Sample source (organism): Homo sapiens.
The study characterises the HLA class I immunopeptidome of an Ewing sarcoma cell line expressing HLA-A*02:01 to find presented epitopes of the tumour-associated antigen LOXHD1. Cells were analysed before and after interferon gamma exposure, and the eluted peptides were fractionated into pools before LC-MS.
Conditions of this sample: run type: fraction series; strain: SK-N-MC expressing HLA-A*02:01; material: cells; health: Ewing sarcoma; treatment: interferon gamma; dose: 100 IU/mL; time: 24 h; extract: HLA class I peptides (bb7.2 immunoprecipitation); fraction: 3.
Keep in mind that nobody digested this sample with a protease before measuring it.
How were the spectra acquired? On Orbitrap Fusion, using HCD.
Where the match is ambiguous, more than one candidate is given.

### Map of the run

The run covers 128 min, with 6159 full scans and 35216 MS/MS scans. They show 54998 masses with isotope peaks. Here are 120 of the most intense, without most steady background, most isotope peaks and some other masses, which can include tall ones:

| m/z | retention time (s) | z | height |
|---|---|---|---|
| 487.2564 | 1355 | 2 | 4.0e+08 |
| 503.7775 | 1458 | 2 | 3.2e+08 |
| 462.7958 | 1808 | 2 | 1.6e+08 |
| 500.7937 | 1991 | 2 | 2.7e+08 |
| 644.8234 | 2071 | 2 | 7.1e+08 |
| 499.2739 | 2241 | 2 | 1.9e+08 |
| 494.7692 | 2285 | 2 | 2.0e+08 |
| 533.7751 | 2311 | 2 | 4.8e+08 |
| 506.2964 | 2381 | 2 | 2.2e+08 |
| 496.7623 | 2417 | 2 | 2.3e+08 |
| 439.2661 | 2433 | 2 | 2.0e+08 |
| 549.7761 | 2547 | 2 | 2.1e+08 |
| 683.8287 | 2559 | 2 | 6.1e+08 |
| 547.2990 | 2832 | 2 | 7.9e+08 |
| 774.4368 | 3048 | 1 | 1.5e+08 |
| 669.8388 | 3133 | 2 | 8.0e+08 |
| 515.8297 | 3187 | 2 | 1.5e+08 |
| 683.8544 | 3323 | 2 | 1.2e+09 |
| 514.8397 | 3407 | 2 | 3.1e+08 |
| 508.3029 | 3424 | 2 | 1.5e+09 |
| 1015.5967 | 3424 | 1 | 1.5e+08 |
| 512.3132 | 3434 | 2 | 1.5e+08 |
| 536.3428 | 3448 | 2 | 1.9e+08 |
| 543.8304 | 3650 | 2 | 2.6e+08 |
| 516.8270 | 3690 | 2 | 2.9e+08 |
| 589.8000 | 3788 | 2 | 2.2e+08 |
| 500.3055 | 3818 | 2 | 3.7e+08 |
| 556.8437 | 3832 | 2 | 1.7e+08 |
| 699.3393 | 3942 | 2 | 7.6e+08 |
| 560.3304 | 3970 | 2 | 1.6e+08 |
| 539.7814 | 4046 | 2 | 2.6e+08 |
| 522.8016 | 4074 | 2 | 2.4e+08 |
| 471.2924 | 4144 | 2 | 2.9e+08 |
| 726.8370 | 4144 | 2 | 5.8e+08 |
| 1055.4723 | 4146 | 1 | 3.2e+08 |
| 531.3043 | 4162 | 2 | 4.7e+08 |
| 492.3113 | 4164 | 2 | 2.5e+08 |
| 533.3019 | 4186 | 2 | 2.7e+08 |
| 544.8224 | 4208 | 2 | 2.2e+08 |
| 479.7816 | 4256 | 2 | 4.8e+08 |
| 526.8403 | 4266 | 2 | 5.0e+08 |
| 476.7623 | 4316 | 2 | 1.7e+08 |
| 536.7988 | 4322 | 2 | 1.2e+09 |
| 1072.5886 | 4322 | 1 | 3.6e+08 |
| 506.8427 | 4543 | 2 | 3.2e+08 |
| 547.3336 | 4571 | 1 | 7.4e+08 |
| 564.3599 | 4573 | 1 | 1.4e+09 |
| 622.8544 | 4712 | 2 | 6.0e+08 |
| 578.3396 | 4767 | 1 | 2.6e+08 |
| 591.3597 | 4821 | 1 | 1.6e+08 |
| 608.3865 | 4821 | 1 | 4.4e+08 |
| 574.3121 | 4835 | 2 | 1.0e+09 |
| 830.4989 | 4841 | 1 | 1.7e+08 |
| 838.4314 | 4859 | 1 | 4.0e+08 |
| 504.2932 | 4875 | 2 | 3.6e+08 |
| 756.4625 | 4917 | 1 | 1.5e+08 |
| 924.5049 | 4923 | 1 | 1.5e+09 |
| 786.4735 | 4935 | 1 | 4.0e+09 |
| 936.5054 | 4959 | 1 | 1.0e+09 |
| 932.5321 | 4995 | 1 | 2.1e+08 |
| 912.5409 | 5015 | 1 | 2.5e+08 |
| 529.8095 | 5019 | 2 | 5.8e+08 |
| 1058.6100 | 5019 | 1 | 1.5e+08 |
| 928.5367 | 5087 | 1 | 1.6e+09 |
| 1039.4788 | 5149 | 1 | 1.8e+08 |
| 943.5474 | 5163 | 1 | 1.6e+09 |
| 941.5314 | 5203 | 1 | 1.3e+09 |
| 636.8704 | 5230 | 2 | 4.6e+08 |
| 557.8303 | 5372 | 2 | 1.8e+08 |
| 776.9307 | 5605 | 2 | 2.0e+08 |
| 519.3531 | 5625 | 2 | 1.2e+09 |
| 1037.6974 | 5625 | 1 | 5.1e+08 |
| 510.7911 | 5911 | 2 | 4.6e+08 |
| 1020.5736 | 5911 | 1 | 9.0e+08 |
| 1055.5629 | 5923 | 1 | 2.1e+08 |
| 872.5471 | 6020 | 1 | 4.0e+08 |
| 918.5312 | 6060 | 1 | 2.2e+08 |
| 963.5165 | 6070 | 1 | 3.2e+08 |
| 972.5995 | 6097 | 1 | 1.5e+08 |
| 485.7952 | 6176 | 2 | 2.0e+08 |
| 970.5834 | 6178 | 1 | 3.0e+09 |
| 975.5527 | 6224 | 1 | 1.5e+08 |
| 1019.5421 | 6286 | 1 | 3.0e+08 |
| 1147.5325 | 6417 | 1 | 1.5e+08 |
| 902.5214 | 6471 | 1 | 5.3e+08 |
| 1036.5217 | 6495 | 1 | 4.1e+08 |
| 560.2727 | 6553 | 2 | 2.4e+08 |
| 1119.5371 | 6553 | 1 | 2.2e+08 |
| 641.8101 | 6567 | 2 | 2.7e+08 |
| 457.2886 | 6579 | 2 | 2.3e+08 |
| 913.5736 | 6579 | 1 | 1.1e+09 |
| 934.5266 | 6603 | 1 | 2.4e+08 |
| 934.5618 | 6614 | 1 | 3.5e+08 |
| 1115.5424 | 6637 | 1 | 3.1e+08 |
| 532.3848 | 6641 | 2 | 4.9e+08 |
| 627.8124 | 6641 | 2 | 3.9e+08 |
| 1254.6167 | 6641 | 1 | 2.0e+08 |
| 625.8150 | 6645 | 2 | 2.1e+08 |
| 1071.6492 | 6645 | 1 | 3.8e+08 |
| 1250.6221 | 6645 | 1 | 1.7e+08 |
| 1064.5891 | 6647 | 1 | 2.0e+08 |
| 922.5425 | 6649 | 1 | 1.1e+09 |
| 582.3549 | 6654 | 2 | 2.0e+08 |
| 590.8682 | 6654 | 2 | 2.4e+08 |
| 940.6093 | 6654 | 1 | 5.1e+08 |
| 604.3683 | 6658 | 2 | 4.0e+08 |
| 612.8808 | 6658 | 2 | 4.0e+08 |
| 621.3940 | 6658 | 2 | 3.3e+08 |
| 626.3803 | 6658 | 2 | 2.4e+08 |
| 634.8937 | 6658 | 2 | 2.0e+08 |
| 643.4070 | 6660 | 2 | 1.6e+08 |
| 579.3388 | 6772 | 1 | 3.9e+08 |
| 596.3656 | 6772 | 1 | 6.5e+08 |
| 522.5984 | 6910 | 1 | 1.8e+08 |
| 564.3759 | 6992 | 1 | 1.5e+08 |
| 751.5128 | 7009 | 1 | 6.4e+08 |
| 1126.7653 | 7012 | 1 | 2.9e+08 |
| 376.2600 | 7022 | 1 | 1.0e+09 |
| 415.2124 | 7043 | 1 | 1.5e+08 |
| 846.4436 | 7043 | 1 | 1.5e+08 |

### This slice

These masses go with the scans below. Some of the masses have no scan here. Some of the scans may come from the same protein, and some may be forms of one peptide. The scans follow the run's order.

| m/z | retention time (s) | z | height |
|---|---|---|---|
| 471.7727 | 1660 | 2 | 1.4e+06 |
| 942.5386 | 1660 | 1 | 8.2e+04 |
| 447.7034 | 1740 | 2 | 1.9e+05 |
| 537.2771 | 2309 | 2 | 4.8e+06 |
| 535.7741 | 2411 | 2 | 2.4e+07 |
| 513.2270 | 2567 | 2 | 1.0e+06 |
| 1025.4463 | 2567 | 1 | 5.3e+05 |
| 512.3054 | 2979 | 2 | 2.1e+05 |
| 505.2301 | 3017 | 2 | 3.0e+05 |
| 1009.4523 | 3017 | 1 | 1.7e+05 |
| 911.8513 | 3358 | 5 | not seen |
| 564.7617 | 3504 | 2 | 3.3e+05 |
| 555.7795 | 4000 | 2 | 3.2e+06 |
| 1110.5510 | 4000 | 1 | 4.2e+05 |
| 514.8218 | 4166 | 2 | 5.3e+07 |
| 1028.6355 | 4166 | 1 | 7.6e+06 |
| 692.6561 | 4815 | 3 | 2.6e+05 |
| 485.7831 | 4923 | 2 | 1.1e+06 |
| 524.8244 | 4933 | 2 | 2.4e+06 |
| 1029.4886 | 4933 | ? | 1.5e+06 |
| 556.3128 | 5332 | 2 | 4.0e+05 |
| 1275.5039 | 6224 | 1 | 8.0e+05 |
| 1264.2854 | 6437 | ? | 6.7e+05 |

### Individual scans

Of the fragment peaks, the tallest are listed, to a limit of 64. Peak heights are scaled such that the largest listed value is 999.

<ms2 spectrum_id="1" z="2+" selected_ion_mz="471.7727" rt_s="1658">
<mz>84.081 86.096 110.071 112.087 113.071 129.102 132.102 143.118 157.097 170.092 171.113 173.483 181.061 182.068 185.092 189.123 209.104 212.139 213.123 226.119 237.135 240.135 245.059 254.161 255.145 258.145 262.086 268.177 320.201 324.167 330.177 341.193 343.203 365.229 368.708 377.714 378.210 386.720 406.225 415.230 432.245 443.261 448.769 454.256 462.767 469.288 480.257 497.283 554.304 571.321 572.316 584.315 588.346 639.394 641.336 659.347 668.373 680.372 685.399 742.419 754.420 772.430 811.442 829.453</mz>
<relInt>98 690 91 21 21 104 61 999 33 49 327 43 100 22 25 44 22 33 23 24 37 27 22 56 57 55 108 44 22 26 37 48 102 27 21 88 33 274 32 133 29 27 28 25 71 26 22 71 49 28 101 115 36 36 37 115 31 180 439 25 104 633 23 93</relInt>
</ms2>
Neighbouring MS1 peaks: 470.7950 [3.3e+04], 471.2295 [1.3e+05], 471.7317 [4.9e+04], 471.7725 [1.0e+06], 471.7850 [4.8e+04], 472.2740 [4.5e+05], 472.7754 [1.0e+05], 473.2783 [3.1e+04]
Shortlist: {"GLSPRKDGL": "99%"}
Peak annotations:
84.081,Imm-K-NH3
86.096,Imm-L/I
112.087,Imm-R-NH3
132.102,y1
143.118,a2
157.097,internal-SP-CO
171.113,b2
185.092,internal-SP
189.123,y2
240.135,b3-H2O
254.161,internal-PR
258.145,b3
320.201,b6^2
341.193,internal-SPR
343.203,y6^2
368.708,b7-H2O^2
377.714,b7^2
378.210,y7-NH3^2
386.720,y7^2
406.225,b8^2
432.245,y4
443.261,y8^2
462.767,precursor-H2O^2
469.288,internal-SPRK
497.283,internal-PRKD
554.304,internal-PRKDG
571.321,y5-NH3
588.346,y5
639.394,b6
668.373,y6-NH3
685.399,y6
754.420,b7
772.430,y7
811.442,b8

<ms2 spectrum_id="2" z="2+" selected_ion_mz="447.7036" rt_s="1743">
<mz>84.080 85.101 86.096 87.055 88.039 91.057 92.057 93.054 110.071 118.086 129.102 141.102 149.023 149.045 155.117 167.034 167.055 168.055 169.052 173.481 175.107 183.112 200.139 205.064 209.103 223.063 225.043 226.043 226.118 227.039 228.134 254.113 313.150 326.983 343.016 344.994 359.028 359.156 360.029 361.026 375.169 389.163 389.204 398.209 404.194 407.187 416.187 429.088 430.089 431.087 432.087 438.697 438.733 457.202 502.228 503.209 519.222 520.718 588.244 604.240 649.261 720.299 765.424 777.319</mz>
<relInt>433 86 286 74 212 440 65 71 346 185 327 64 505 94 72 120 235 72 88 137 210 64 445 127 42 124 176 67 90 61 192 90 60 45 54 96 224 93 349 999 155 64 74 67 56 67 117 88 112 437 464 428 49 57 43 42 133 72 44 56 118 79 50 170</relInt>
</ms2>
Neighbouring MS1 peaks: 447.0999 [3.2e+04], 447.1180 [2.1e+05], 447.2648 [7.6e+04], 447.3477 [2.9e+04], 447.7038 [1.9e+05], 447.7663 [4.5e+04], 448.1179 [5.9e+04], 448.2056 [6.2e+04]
Shortlist: {"NIM(+15.99)GSSNGV": "99%"}
Peak annotations:
86.096,Imm-L/I
87.055,a1
118.086,y1
175.107,y2
200.139,a2
228.134,b2
359.156,y4-NH3
375.169,b3
438.697,precursor-H2O^2
502.228,y6-H2O
503.209,y6-NH3
519.222,b5
588.244,b6-H2O
649.261,y7-H2O
720.299,b7
777.319,b8

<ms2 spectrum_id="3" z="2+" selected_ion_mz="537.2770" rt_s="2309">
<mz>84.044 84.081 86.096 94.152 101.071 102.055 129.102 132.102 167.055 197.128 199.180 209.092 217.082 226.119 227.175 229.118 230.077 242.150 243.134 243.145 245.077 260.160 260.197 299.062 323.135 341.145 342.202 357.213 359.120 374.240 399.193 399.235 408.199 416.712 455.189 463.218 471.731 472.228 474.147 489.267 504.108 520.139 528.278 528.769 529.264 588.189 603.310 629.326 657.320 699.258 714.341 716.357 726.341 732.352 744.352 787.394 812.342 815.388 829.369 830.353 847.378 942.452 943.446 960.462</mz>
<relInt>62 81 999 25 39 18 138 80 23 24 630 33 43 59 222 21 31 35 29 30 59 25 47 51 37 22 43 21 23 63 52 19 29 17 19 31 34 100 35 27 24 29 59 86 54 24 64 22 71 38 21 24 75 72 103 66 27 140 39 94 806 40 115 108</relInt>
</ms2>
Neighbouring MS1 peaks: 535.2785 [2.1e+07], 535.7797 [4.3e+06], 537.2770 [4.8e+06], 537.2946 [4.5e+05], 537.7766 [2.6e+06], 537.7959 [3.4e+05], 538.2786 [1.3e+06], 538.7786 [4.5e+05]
Shortlist: {"LIDENDNKI": "99%"}
Peak annotations:
84.044,Imm-E-H2O
84.081,Imm-K-NH3
86.096,Imm-L/I
102.055,Imm-E
132.102,y1
199.180,a2
217.082,internal-DE-CO
227.175,b2
229.118,internal-ID
230.077,internal-ND
243.145,internal-NK
245.077,internal-DE
260.197,y2
342.202,b3
357.213,y3-NH3
359.120,internal-DEN
374.240,y3
463.218,b8-NH3^2
471.731,b8^2
474.147,internal-DEND
489.267,y4
528.769,precursor-NH3^2
603.310,y5
714.341,y6-H2O
732.352,y6
829.369,y7-H2O
830.353,y7-NH3
847.378,y7
942.452,b8
943.446,y8-NH3
960.462,y8
Apparently also in the isolation window: RLEEESAQL/2 at m/z 537.78, with y2 260.160, b3 399.235, b4 528.278, b5 657.320, b6 744.352, b7 815.388

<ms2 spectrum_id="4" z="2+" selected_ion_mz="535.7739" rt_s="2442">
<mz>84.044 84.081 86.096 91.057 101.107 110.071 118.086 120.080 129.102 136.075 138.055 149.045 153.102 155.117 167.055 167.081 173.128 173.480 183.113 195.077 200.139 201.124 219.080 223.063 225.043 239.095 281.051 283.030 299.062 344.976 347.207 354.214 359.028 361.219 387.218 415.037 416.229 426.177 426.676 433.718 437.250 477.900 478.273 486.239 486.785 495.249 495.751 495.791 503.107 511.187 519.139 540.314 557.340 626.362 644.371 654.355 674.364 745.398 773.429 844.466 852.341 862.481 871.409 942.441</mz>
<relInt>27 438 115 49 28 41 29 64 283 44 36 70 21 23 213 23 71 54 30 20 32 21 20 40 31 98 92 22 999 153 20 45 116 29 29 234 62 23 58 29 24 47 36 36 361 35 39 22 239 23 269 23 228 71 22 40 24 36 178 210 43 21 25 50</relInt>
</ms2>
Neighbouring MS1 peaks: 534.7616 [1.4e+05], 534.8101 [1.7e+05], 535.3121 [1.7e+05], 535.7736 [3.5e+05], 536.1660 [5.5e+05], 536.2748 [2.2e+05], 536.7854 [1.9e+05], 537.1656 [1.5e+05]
Shortlist: no peptide assigned

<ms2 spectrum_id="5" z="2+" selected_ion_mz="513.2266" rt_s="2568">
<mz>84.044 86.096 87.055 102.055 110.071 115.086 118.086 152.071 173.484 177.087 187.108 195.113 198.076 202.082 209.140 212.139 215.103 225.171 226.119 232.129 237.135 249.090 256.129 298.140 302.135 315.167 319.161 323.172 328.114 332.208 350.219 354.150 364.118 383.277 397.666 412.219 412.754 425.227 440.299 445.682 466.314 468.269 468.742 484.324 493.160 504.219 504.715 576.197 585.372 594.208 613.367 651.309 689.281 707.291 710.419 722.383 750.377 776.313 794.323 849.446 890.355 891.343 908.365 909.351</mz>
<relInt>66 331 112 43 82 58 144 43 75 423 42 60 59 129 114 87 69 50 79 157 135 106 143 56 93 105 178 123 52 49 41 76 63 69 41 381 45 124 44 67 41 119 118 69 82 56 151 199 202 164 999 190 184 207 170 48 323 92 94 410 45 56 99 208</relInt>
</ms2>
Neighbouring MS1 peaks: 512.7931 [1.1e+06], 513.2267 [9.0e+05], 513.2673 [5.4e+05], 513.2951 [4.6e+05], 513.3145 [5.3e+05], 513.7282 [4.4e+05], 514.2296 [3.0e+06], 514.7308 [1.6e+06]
Shortlist: {"M(+15.99)TDETISNV": "99%"}
Peak annotations:
84.044,Imm-E-H2O
86.096,Imm-L/I
87.055,Imm-N
102.055,Imm-E
118.086,y1
215.103,y2-NH3
232.129,y2
249.090,b2
302.135,y3-NH3
319.161,y3
364.118,b3
493.160,b4
504.219,precursor-H2O^2
504.715,precursor-NH3^2
576.197,b5-H2O
594.208,b5
689.281,b6-H2O
707.291,b6
776.313,b7-H2O
794.323,b7
890.355,b8-H2O
891.343,b8-NH3
908.365,b8
Apparently also in the isolation window: RLITEPPQA/2 at m/z 512.79, with y3 315.167, b3 383.277, y4 412.219, b4 484.324, b5 613.367, b6 710.419

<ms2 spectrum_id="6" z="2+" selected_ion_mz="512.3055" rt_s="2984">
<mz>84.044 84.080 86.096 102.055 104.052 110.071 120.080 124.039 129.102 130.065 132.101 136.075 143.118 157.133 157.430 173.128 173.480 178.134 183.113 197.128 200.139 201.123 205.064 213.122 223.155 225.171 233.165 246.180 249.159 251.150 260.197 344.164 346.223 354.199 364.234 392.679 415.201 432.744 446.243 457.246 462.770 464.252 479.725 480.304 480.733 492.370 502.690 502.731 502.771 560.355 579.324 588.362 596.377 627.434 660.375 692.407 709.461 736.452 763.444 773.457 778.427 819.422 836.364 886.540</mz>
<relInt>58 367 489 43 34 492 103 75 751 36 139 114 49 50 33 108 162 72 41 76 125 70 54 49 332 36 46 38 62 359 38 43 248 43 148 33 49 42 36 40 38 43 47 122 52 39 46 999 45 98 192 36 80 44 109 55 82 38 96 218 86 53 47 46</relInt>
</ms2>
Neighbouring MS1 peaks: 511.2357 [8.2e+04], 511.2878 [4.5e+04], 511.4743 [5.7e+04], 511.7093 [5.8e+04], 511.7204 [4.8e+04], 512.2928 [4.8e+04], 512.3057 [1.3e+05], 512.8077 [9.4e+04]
Shortlist: {"HLLPVM(+15.99)AKV": "99%"}
Peak annotations:
84.080,Imm-K-NH3
86.096,Imm-L/I
104.052,Imm-M
110.071,Imm-H
223.155,a2
246.180,y2
251.150,b2
344.164,internal-PVM(+15.99)
346.223,b3-H2O
354.199,b6^2
364.234,b3
415.201,internal-PVM(+15.99)A
446.243,y4-H2O
457.246,internal-LPVM(+15.99)
464.252,y4
480.304,precursor-CH4SO^2
560.355,b5
596.377,y6-CH4SO
660.375,y6
709.461,y7-CH4SO
773.457,y7
778.427,b7
886.540,y8

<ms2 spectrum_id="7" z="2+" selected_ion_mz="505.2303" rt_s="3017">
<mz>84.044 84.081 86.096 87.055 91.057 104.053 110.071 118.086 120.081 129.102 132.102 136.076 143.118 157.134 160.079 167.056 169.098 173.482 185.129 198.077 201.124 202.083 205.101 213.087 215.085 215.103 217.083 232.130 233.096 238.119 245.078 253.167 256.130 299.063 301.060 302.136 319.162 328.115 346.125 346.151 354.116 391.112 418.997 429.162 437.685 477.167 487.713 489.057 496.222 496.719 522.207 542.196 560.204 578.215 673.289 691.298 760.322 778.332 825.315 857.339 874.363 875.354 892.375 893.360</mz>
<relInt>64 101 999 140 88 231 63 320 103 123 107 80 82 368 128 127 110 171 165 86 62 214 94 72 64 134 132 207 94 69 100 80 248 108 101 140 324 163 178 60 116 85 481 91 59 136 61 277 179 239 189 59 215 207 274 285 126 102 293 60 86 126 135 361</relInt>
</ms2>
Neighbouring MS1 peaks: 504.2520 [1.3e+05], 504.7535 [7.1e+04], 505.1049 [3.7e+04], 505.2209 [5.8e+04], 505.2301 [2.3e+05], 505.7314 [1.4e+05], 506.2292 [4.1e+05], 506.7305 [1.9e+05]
Against scan 5, this peptide measures about 15.99 Da lighter. Shared peaks include scan 5's y1, y2 and y3. Shifted by that mass: scan 5's b2 to 233.096, b4 to 477.167, b5 to 578.215, b6 to 691.298, b7 to 778.332.
Shortlist: {"MTDETISNV": "99%"}
Peak annotations:
84.044,Imm-E-H2O
86.096,Imm-L/I
87.055,Imm-N
104.053,Imm-M
118.086,y1
201.124,internal-IS
202.083,internal-SN
205.101,a2
215.085,b2-H2O
215.103,y2-NH3
217.083,internal-TD
232.130,y2
233.096,b2
245.078,internal-DE
302.136,y3-NH3
319.162,y3
328.115,internal-TDE-H2O
346.125,internal-TDE
477.167,b4
496.222,precursor-H2O^2
496.719,precursor-NH3^2
560.204,b5-H2O
578.215,b5
673.289,b6-H2O
691.298,b6
760.322,b7-H2O
778.332,b7
874.363,b8-H2O
875.354,b8-NH3
892.375,b8

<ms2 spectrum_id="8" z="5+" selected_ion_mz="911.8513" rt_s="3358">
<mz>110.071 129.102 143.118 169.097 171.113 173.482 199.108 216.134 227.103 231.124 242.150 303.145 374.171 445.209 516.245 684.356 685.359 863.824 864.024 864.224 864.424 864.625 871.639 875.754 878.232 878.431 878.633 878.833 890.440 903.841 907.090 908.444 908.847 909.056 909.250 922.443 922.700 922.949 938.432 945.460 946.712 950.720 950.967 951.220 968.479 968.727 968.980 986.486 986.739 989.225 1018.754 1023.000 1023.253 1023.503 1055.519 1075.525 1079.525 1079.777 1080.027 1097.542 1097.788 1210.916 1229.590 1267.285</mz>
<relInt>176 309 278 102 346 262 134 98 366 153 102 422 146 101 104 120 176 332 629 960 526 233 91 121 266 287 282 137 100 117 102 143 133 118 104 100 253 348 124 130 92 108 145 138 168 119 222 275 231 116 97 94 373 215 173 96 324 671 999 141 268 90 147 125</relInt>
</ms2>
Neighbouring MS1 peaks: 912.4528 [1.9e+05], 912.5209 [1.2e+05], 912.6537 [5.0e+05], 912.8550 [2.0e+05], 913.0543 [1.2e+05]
Shortlist: not identified

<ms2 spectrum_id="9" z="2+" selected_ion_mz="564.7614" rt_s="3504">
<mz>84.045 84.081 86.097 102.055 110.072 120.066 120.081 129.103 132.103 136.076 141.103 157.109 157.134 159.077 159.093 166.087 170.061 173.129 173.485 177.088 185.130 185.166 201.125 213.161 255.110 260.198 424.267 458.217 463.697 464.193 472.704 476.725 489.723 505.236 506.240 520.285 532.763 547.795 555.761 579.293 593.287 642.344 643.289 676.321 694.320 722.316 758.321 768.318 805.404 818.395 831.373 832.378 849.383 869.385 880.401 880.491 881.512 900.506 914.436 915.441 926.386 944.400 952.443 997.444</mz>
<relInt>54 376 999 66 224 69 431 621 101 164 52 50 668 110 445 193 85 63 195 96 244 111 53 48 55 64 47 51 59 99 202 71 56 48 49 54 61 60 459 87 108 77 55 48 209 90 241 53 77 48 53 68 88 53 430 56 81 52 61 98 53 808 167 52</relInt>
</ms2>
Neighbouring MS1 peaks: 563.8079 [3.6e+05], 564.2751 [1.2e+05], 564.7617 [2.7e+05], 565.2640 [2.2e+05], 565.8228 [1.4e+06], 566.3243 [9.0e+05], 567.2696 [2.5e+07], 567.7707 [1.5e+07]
Shortlist: {"ALWDRYM(+15.99)GT": "99%"}
Peak annotations:
86.097,Imm-L/I
102.055,y1-H2O
120.066,y1
136.076,Imm-Y
157.134,a2
159.077,y2-H2O
159.093,Imm-W
177.088,y2
185.130,b2
458.217,internal-WDR
463.697,y7-H2O^2
464.193,y7-NH3^2
472.704,y7^2
476.725,b7^2
505.236,b8^2
532.763,precursor-CH4SO^2
555.761,precursor-H2O^2
579.293,y5-CH4SO
642.344,b5
643.289,y5
694.320,y6-CH4SO
758.321,y6
805.404,b6
880.401,y7-CH4SO
926.386,y7-H2O
944.400,y7
952.443,b7

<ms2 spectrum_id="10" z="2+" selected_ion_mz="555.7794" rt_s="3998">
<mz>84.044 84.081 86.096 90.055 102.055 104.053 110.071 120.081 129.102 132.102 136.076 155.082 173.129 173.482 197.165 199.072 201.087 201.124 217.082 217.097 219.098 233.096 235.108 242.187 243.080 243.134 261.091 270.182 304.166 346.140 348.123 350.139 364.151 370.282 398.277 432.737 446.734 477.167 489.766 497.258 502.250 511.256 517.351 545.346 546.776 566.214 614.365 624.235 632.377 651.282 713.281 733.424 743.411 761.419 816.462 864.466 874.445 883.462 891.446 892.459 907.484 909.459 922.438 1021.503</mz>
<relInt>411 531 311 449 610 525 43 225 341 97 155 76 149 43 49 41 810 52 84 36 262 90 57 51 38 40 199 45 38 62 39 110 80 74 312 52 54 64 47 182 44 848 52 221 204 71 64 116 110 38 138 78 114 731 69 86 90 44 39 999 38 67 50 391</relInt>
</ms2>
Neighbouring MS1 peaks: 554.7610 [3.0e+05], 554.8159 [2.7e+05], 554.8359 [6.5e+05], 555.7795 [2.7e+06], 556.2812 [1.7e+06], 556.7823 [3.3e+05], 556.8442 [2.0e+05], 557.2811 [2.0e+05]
Shortlist: {"KLGVFSEMEA": "99%"}
Peak annotations:
84.044,Imm-E-H2O
84.081,Imm-K-NH3
86.096,Imm-L/I
90.055,y1
102.055,Imm-E
104.053,Imm-M
120.081,Imm-F
199.072,internal-SE-H2O
201.087,y2-H2O
217.082,internal-SE
217.097,internal-FS-H2O
219.098,y2
233.096,internal-EM-CO
235.108,internal-FS
242.187,b2
243.080,internal-EM-H2O
261.091,internal-EM
270.182,internal-LGV
304.166,internal-GVF
346.140,internal-FSE-H2O
348.123,internal-SEM
350.139,y3
364.151,internal-FSE
370.282,a4
398.277,b4
446.734,b8^2
477.167,internal-SEME
502.250,b9-H2O^2
511.256,b9^2
517.351,a5
545.346,b5
546.776,precursor-H2O^2
566.214,y5
614.365,b6-H2O
632.377,b6
713.281,y6
733.424,a7
743.411,b7-H2O
761.419,b7
864.466,a8
874.445,b8-H2O
892.459,b8
1021.503,b9

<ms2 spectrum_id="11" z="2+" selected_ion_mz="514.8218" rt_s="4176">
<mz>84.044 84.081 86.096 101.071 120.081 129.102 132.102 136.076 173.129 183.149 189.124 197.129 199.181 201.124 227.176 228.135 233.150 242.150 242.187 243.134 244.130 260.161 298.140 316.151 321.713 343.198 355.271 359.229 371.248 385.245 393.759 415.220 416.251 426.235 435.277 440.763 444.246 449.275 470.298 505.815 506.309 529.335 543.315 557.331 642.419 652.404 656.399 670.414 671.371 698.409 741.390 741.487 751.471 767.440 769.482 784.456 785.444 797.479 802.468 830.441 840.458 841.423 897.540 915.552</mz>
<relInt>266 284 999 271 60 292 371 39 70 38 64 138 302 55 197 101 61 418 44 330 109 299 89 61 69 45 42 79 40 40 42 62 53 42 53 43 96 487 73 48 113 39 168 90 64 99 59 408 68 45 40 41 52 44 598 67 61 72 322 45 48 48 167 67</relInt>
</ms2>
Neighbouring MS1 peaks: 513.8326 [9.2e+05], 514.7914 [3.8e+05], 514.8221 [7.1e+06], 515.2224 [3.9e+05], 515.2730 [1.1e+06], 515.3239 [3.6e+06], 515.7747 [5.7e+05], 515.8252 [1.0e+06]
Shortlist: {"LLKDSIVQL": "99%"}
Peak annotations:
84.044,Imm-Q-NH3
84.081,Imm-K-NH3
86.096,Imm-L/I
101.071,Imm-Q
132.102,y1
173.129,internal-SI-CO
199.181,a2
201.124,internal-SI
227.176,b2
228.135,internal-VQ
242.150,y2-H2O
242.187,internal-LK
243.134,y2-NH3
244.130,internal-KD
260.161,y2
298.140,internal-DSI-H2O
316.151,internal-DSI
355.271,b3
359.229,y3
385.245,b7^2
415.220,internal-DSIV
440.763,b8-NH3^2
444.246,internal-LKDS
449.275,b8^2
470.298,b4
505.815,precursor-H2O^2
506.309,precursor-NH3^2
529.335,a5
557.331,b5
642.419,a6
652.404,b6-H2O
670.414,b6
741.487,a7
751.471,b7-H2O
769.482,b7
784.456,y7-H2O
785.444,y7-NH3
802.468,y7
897.540,b8
915.552,y8

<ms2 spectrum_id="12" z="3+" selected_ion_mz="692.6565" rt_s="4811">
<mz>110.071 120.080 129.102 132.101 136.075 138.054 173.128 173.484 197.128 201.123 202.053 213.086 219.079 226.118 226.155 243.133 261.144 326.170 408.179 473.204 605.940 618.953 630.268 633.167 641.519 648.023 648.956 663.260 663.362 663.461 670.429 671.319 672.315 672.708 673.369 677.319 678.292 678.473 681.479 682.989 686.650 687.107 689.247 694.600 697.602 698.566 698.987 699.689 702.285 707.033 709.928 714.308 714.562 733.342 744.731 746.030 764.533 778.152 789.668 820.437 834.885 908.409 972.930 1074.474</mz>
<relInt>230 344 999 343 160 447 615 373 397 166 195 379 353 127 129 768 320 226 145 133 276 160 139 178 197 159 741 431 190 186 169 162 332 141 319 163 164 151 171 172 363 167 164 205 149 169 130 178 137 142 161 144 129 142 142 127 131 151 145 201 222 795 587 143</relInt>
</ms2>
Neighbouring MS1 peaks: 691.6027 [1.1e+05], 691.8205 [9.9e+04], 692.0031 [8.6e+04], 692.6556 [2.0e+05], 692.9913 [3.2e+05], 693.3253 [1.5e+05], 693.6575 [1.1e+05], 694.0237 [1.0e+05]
Shortlist: none found

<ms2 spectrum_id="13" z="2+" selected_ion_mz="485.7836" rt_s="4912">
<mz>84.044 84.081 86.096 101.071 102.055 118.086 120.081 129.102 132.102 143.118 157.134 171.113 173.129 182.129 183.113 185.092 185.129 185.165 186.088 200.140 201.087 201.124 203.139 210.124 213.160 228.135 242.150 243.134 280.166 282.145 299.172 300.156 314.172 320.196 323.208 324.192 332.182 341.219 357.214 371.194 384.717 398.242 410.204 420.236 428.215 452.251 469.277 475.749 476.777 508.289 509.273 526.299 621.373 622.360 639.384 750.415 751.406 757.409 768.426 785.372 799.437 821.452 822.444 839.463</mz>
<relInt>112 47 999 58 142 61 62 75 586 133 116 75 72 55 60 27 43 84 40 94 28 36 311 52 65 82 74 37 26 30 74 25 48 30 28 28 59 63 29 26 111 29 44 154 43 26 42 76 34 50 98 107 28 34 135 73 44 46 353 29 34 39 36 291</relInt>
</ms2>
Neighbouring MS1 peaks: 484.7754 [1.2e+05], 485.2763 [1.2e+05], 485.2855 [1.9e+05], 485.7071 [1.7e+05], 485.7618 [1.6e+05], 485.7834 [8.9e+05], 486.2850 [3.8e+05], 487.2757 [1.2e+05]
Shortlist: {"QVIQGLEAL": "99%"}
Peak annotations:
84.044,Imm-E-H2O
86.096,Imm-L/I
101.071,a1
102.055,Imm-E
132.102,y1
143.118,internal-GL-CO
171.113,internal-GL
185.129,y2-H2O
185.165,internal-VI-CO
186.088,internal-QG
200.140,a2
201.087,internal-EA
203.139,y2
210.124,b2-H2O
213.160,internal-VI
228.135,b2
242.150,internal-IQ
243.134,internal-LE
282.145,internal-GLE-H2O
299.172,internal-IQG
300.156,internal-GLE
314.172,y3-H2O
323.208,b3-H2O
324.192,b3-NH3
332.182,y3
341.219,b3
371.194,internal-GLEA
398.242,internal-VIQG
428.215,internal-QGLE
452.251,b4-NH3
469.277,b4
476.777,precursor-H2O^2
508.289,b5-H2O
509.273,b5-NH3
526.299,b5
621.373,b6-H2O
622.360,b6-NH3
639.384,b6
750.415,b7-H2O
751.406,b7-NH3
768.426,b7
821.452,b8-H2O
822.444,b8-NH3
839.463,b8

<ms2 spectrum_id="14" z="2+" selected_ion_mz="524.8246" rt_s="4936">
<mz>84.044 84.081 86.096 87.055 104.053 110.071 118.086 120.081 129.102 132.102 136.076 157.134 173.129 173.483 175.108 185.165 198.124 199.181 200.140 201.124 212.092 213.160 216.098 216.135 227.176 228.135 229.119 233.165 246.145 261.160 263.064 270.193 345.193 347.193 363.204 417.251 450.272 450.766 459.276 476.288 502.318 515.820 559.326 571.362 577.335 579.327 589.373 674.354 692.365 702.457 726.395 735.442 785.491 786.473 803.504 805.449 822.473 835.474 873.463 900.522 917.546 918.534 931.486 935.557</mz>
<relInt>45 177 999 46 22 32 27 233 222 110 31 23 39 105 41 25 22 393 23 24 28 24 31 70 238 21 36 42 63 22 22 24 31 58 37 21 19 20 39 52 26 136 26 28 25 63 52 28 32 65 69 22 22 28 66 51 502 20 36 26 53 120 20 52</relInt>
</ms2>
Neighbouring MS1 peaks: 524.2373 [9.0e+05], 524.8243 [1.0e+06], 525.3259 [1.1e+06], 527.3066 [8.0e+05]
Shortlist: {"LLSKFLTNL": "99%"}
Peak annotations:
84.081,Imm-K-NH3
86.096,Imm-L/I
87.055,Imm-N
120.081,Imm-F
132.102,y1
173.129,internal-LS-CO
198.124,internal-SK-H2O
199.181,a2
201.124,internal-LS
216.098,internal-TN
216.135,internal-SK
227.176,b2
228.135,y2-H2O
229.119,y2-NH3
233.165,internal-FL-CO
246.145,y2
261.160,internal-FL
345.193,internal-SKF-H2O
347.193,y3
363.204,internal-SKF
450.272,b8-H2O^2
450.766,b8-NH3^2
459.276,b8^2
476.288,internal-LSKF
515.820,precursor-H2O^2
571.362,b5-H2O
589.373,b5
702.457,b6
735.442,y6
785.491,b7-H2O
786.473,b7-NH3
803.504,b7
805.449,y7-NH3
822.473,y7
900.522,b8-NH3
917.546,b8
918.534,y8-NH3
935.557,y8

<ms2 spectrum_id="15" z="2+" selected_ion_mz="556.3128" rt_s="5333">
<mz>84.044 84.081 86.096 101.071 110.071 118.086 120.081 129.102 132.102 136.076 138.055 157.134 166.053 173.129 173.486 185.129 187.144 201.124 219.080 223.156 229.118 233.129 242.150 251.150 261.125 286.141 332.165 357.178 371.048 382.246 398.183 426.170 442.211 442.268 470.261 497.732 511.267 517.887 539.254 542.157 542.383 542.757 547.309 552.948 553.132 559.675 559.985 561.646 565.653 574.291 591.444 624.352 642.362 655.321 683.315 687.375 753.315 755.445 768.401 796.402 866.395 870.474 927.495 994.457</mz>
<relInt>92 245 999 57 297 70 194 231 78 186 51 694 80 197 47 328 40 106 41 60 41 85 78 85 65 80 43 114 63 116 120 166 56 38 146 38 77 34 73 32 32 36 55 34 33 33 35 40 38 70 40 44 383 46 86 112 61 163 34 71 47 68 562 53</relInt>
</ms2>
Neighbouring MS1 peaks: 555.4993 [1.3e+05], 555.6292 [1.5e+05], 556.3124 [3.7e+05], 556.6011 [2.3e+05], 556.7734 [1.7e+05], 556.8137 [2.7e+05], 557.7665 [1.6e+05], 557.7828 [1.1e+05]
Shortlist: {"ALGDLPYHLL": "99%"}
Peak annotations:
86.096,Imm-L/I
110.071,Imm-H
132.102,y1
136.076,Imm-Y
157.134,a2
185.129,b2
201.124,internal-DL-CO
223.156,internal-HL-CO
229.118,internal-DL
233.129,internal-PY-CO
242.150,b3
251.150,internal-HL
261.125,internal-PY
286.141,internal-LGD
357.178,b4
382.246,y3
398.183,internal-PYH
442.268,a5
470.261,b5
511.267,internal-LPYH
547.309,precursor-H2O^2
642.362,y5
755.445,y6
870.474,y7
927.495,y8

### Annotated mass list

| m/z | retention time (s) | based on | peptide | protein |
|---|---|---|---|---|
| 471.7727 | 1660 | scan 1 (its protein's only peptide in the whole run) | GLSPRKDGL | LBH (rests on one peptide) |
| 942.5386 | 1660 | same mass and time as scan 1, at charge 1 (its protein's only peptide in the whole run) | GLSPRKDGL | LBH (rests on one peptide) |
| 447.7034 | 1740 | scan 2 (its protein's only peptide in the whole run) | NIM(+15.99)GSSNGV | TMOD3 (rests on one peptide) |
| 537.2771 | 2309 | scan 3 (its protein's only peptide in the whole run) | LIDENDNKI | IDI1 (rests on one peptide) |
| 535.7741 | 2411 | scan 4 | no label | - |
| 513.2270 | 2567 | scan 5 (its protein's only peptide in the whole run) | M(+15.99)TDETISNV | SAR1A (rests on one peptide) |
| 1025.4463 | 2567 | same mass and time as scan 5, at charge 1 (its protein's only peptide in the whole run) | M(+15.99)TDETISNV | SAR1A (rests on one peptide) |
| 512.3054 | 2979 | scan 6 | HLLPVM(+15.99)AKV | AP5Z1 |
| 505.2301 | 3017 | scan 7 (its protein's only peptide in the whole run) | MTDETISNV | SAR1A (rests on one peptide) |
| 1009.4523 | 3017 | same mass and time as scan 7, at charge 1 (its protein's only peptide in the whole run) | MTDETISNV | SAR1A (rests on one peptide) |
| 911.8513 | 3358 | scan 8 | no label | - |
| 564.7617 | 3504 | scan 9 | ALWDRYM(+15.99)GT | FIBP |
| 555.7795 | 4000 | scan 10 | KLGVFSEMEA | FIBP |
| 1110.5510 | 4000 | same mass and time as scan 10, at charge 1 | KLGVFSEMEA | FIBP |
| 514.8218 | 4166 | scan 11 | LLKDSIVQL | PRKAR1A |
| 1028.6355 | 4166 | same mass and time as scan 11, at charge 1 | LLKDSIVQL | PRKAR1A |
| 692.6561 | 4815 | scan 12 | no label | - |
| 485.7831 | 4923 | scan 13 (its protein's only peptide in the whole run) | QVIQGLEAL | KLC1 (rests on one peptide) |
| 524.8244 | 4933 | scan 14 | LLSKFLTNL | TEP1 |
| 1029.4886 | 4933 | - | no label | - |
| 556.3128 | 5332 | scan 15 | ALGDLPYHLL | TEP1 |
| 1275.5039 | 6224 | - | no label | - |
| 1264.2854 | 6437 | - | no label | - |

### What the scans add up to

- Scans 9 and 10: 2 peptides of Acidic fibroblast growth factor intracellular-binding protein (FIBP, O43427). These scans cover residues 268-277 and 345-353 of its 364 residues.
- Scans 14 and 15: 2 peptides of Telomerase protein component 1 (TEP1, Q99973). These scans cover residues 1541-1550 and 1557-1565 of its 2627 residues.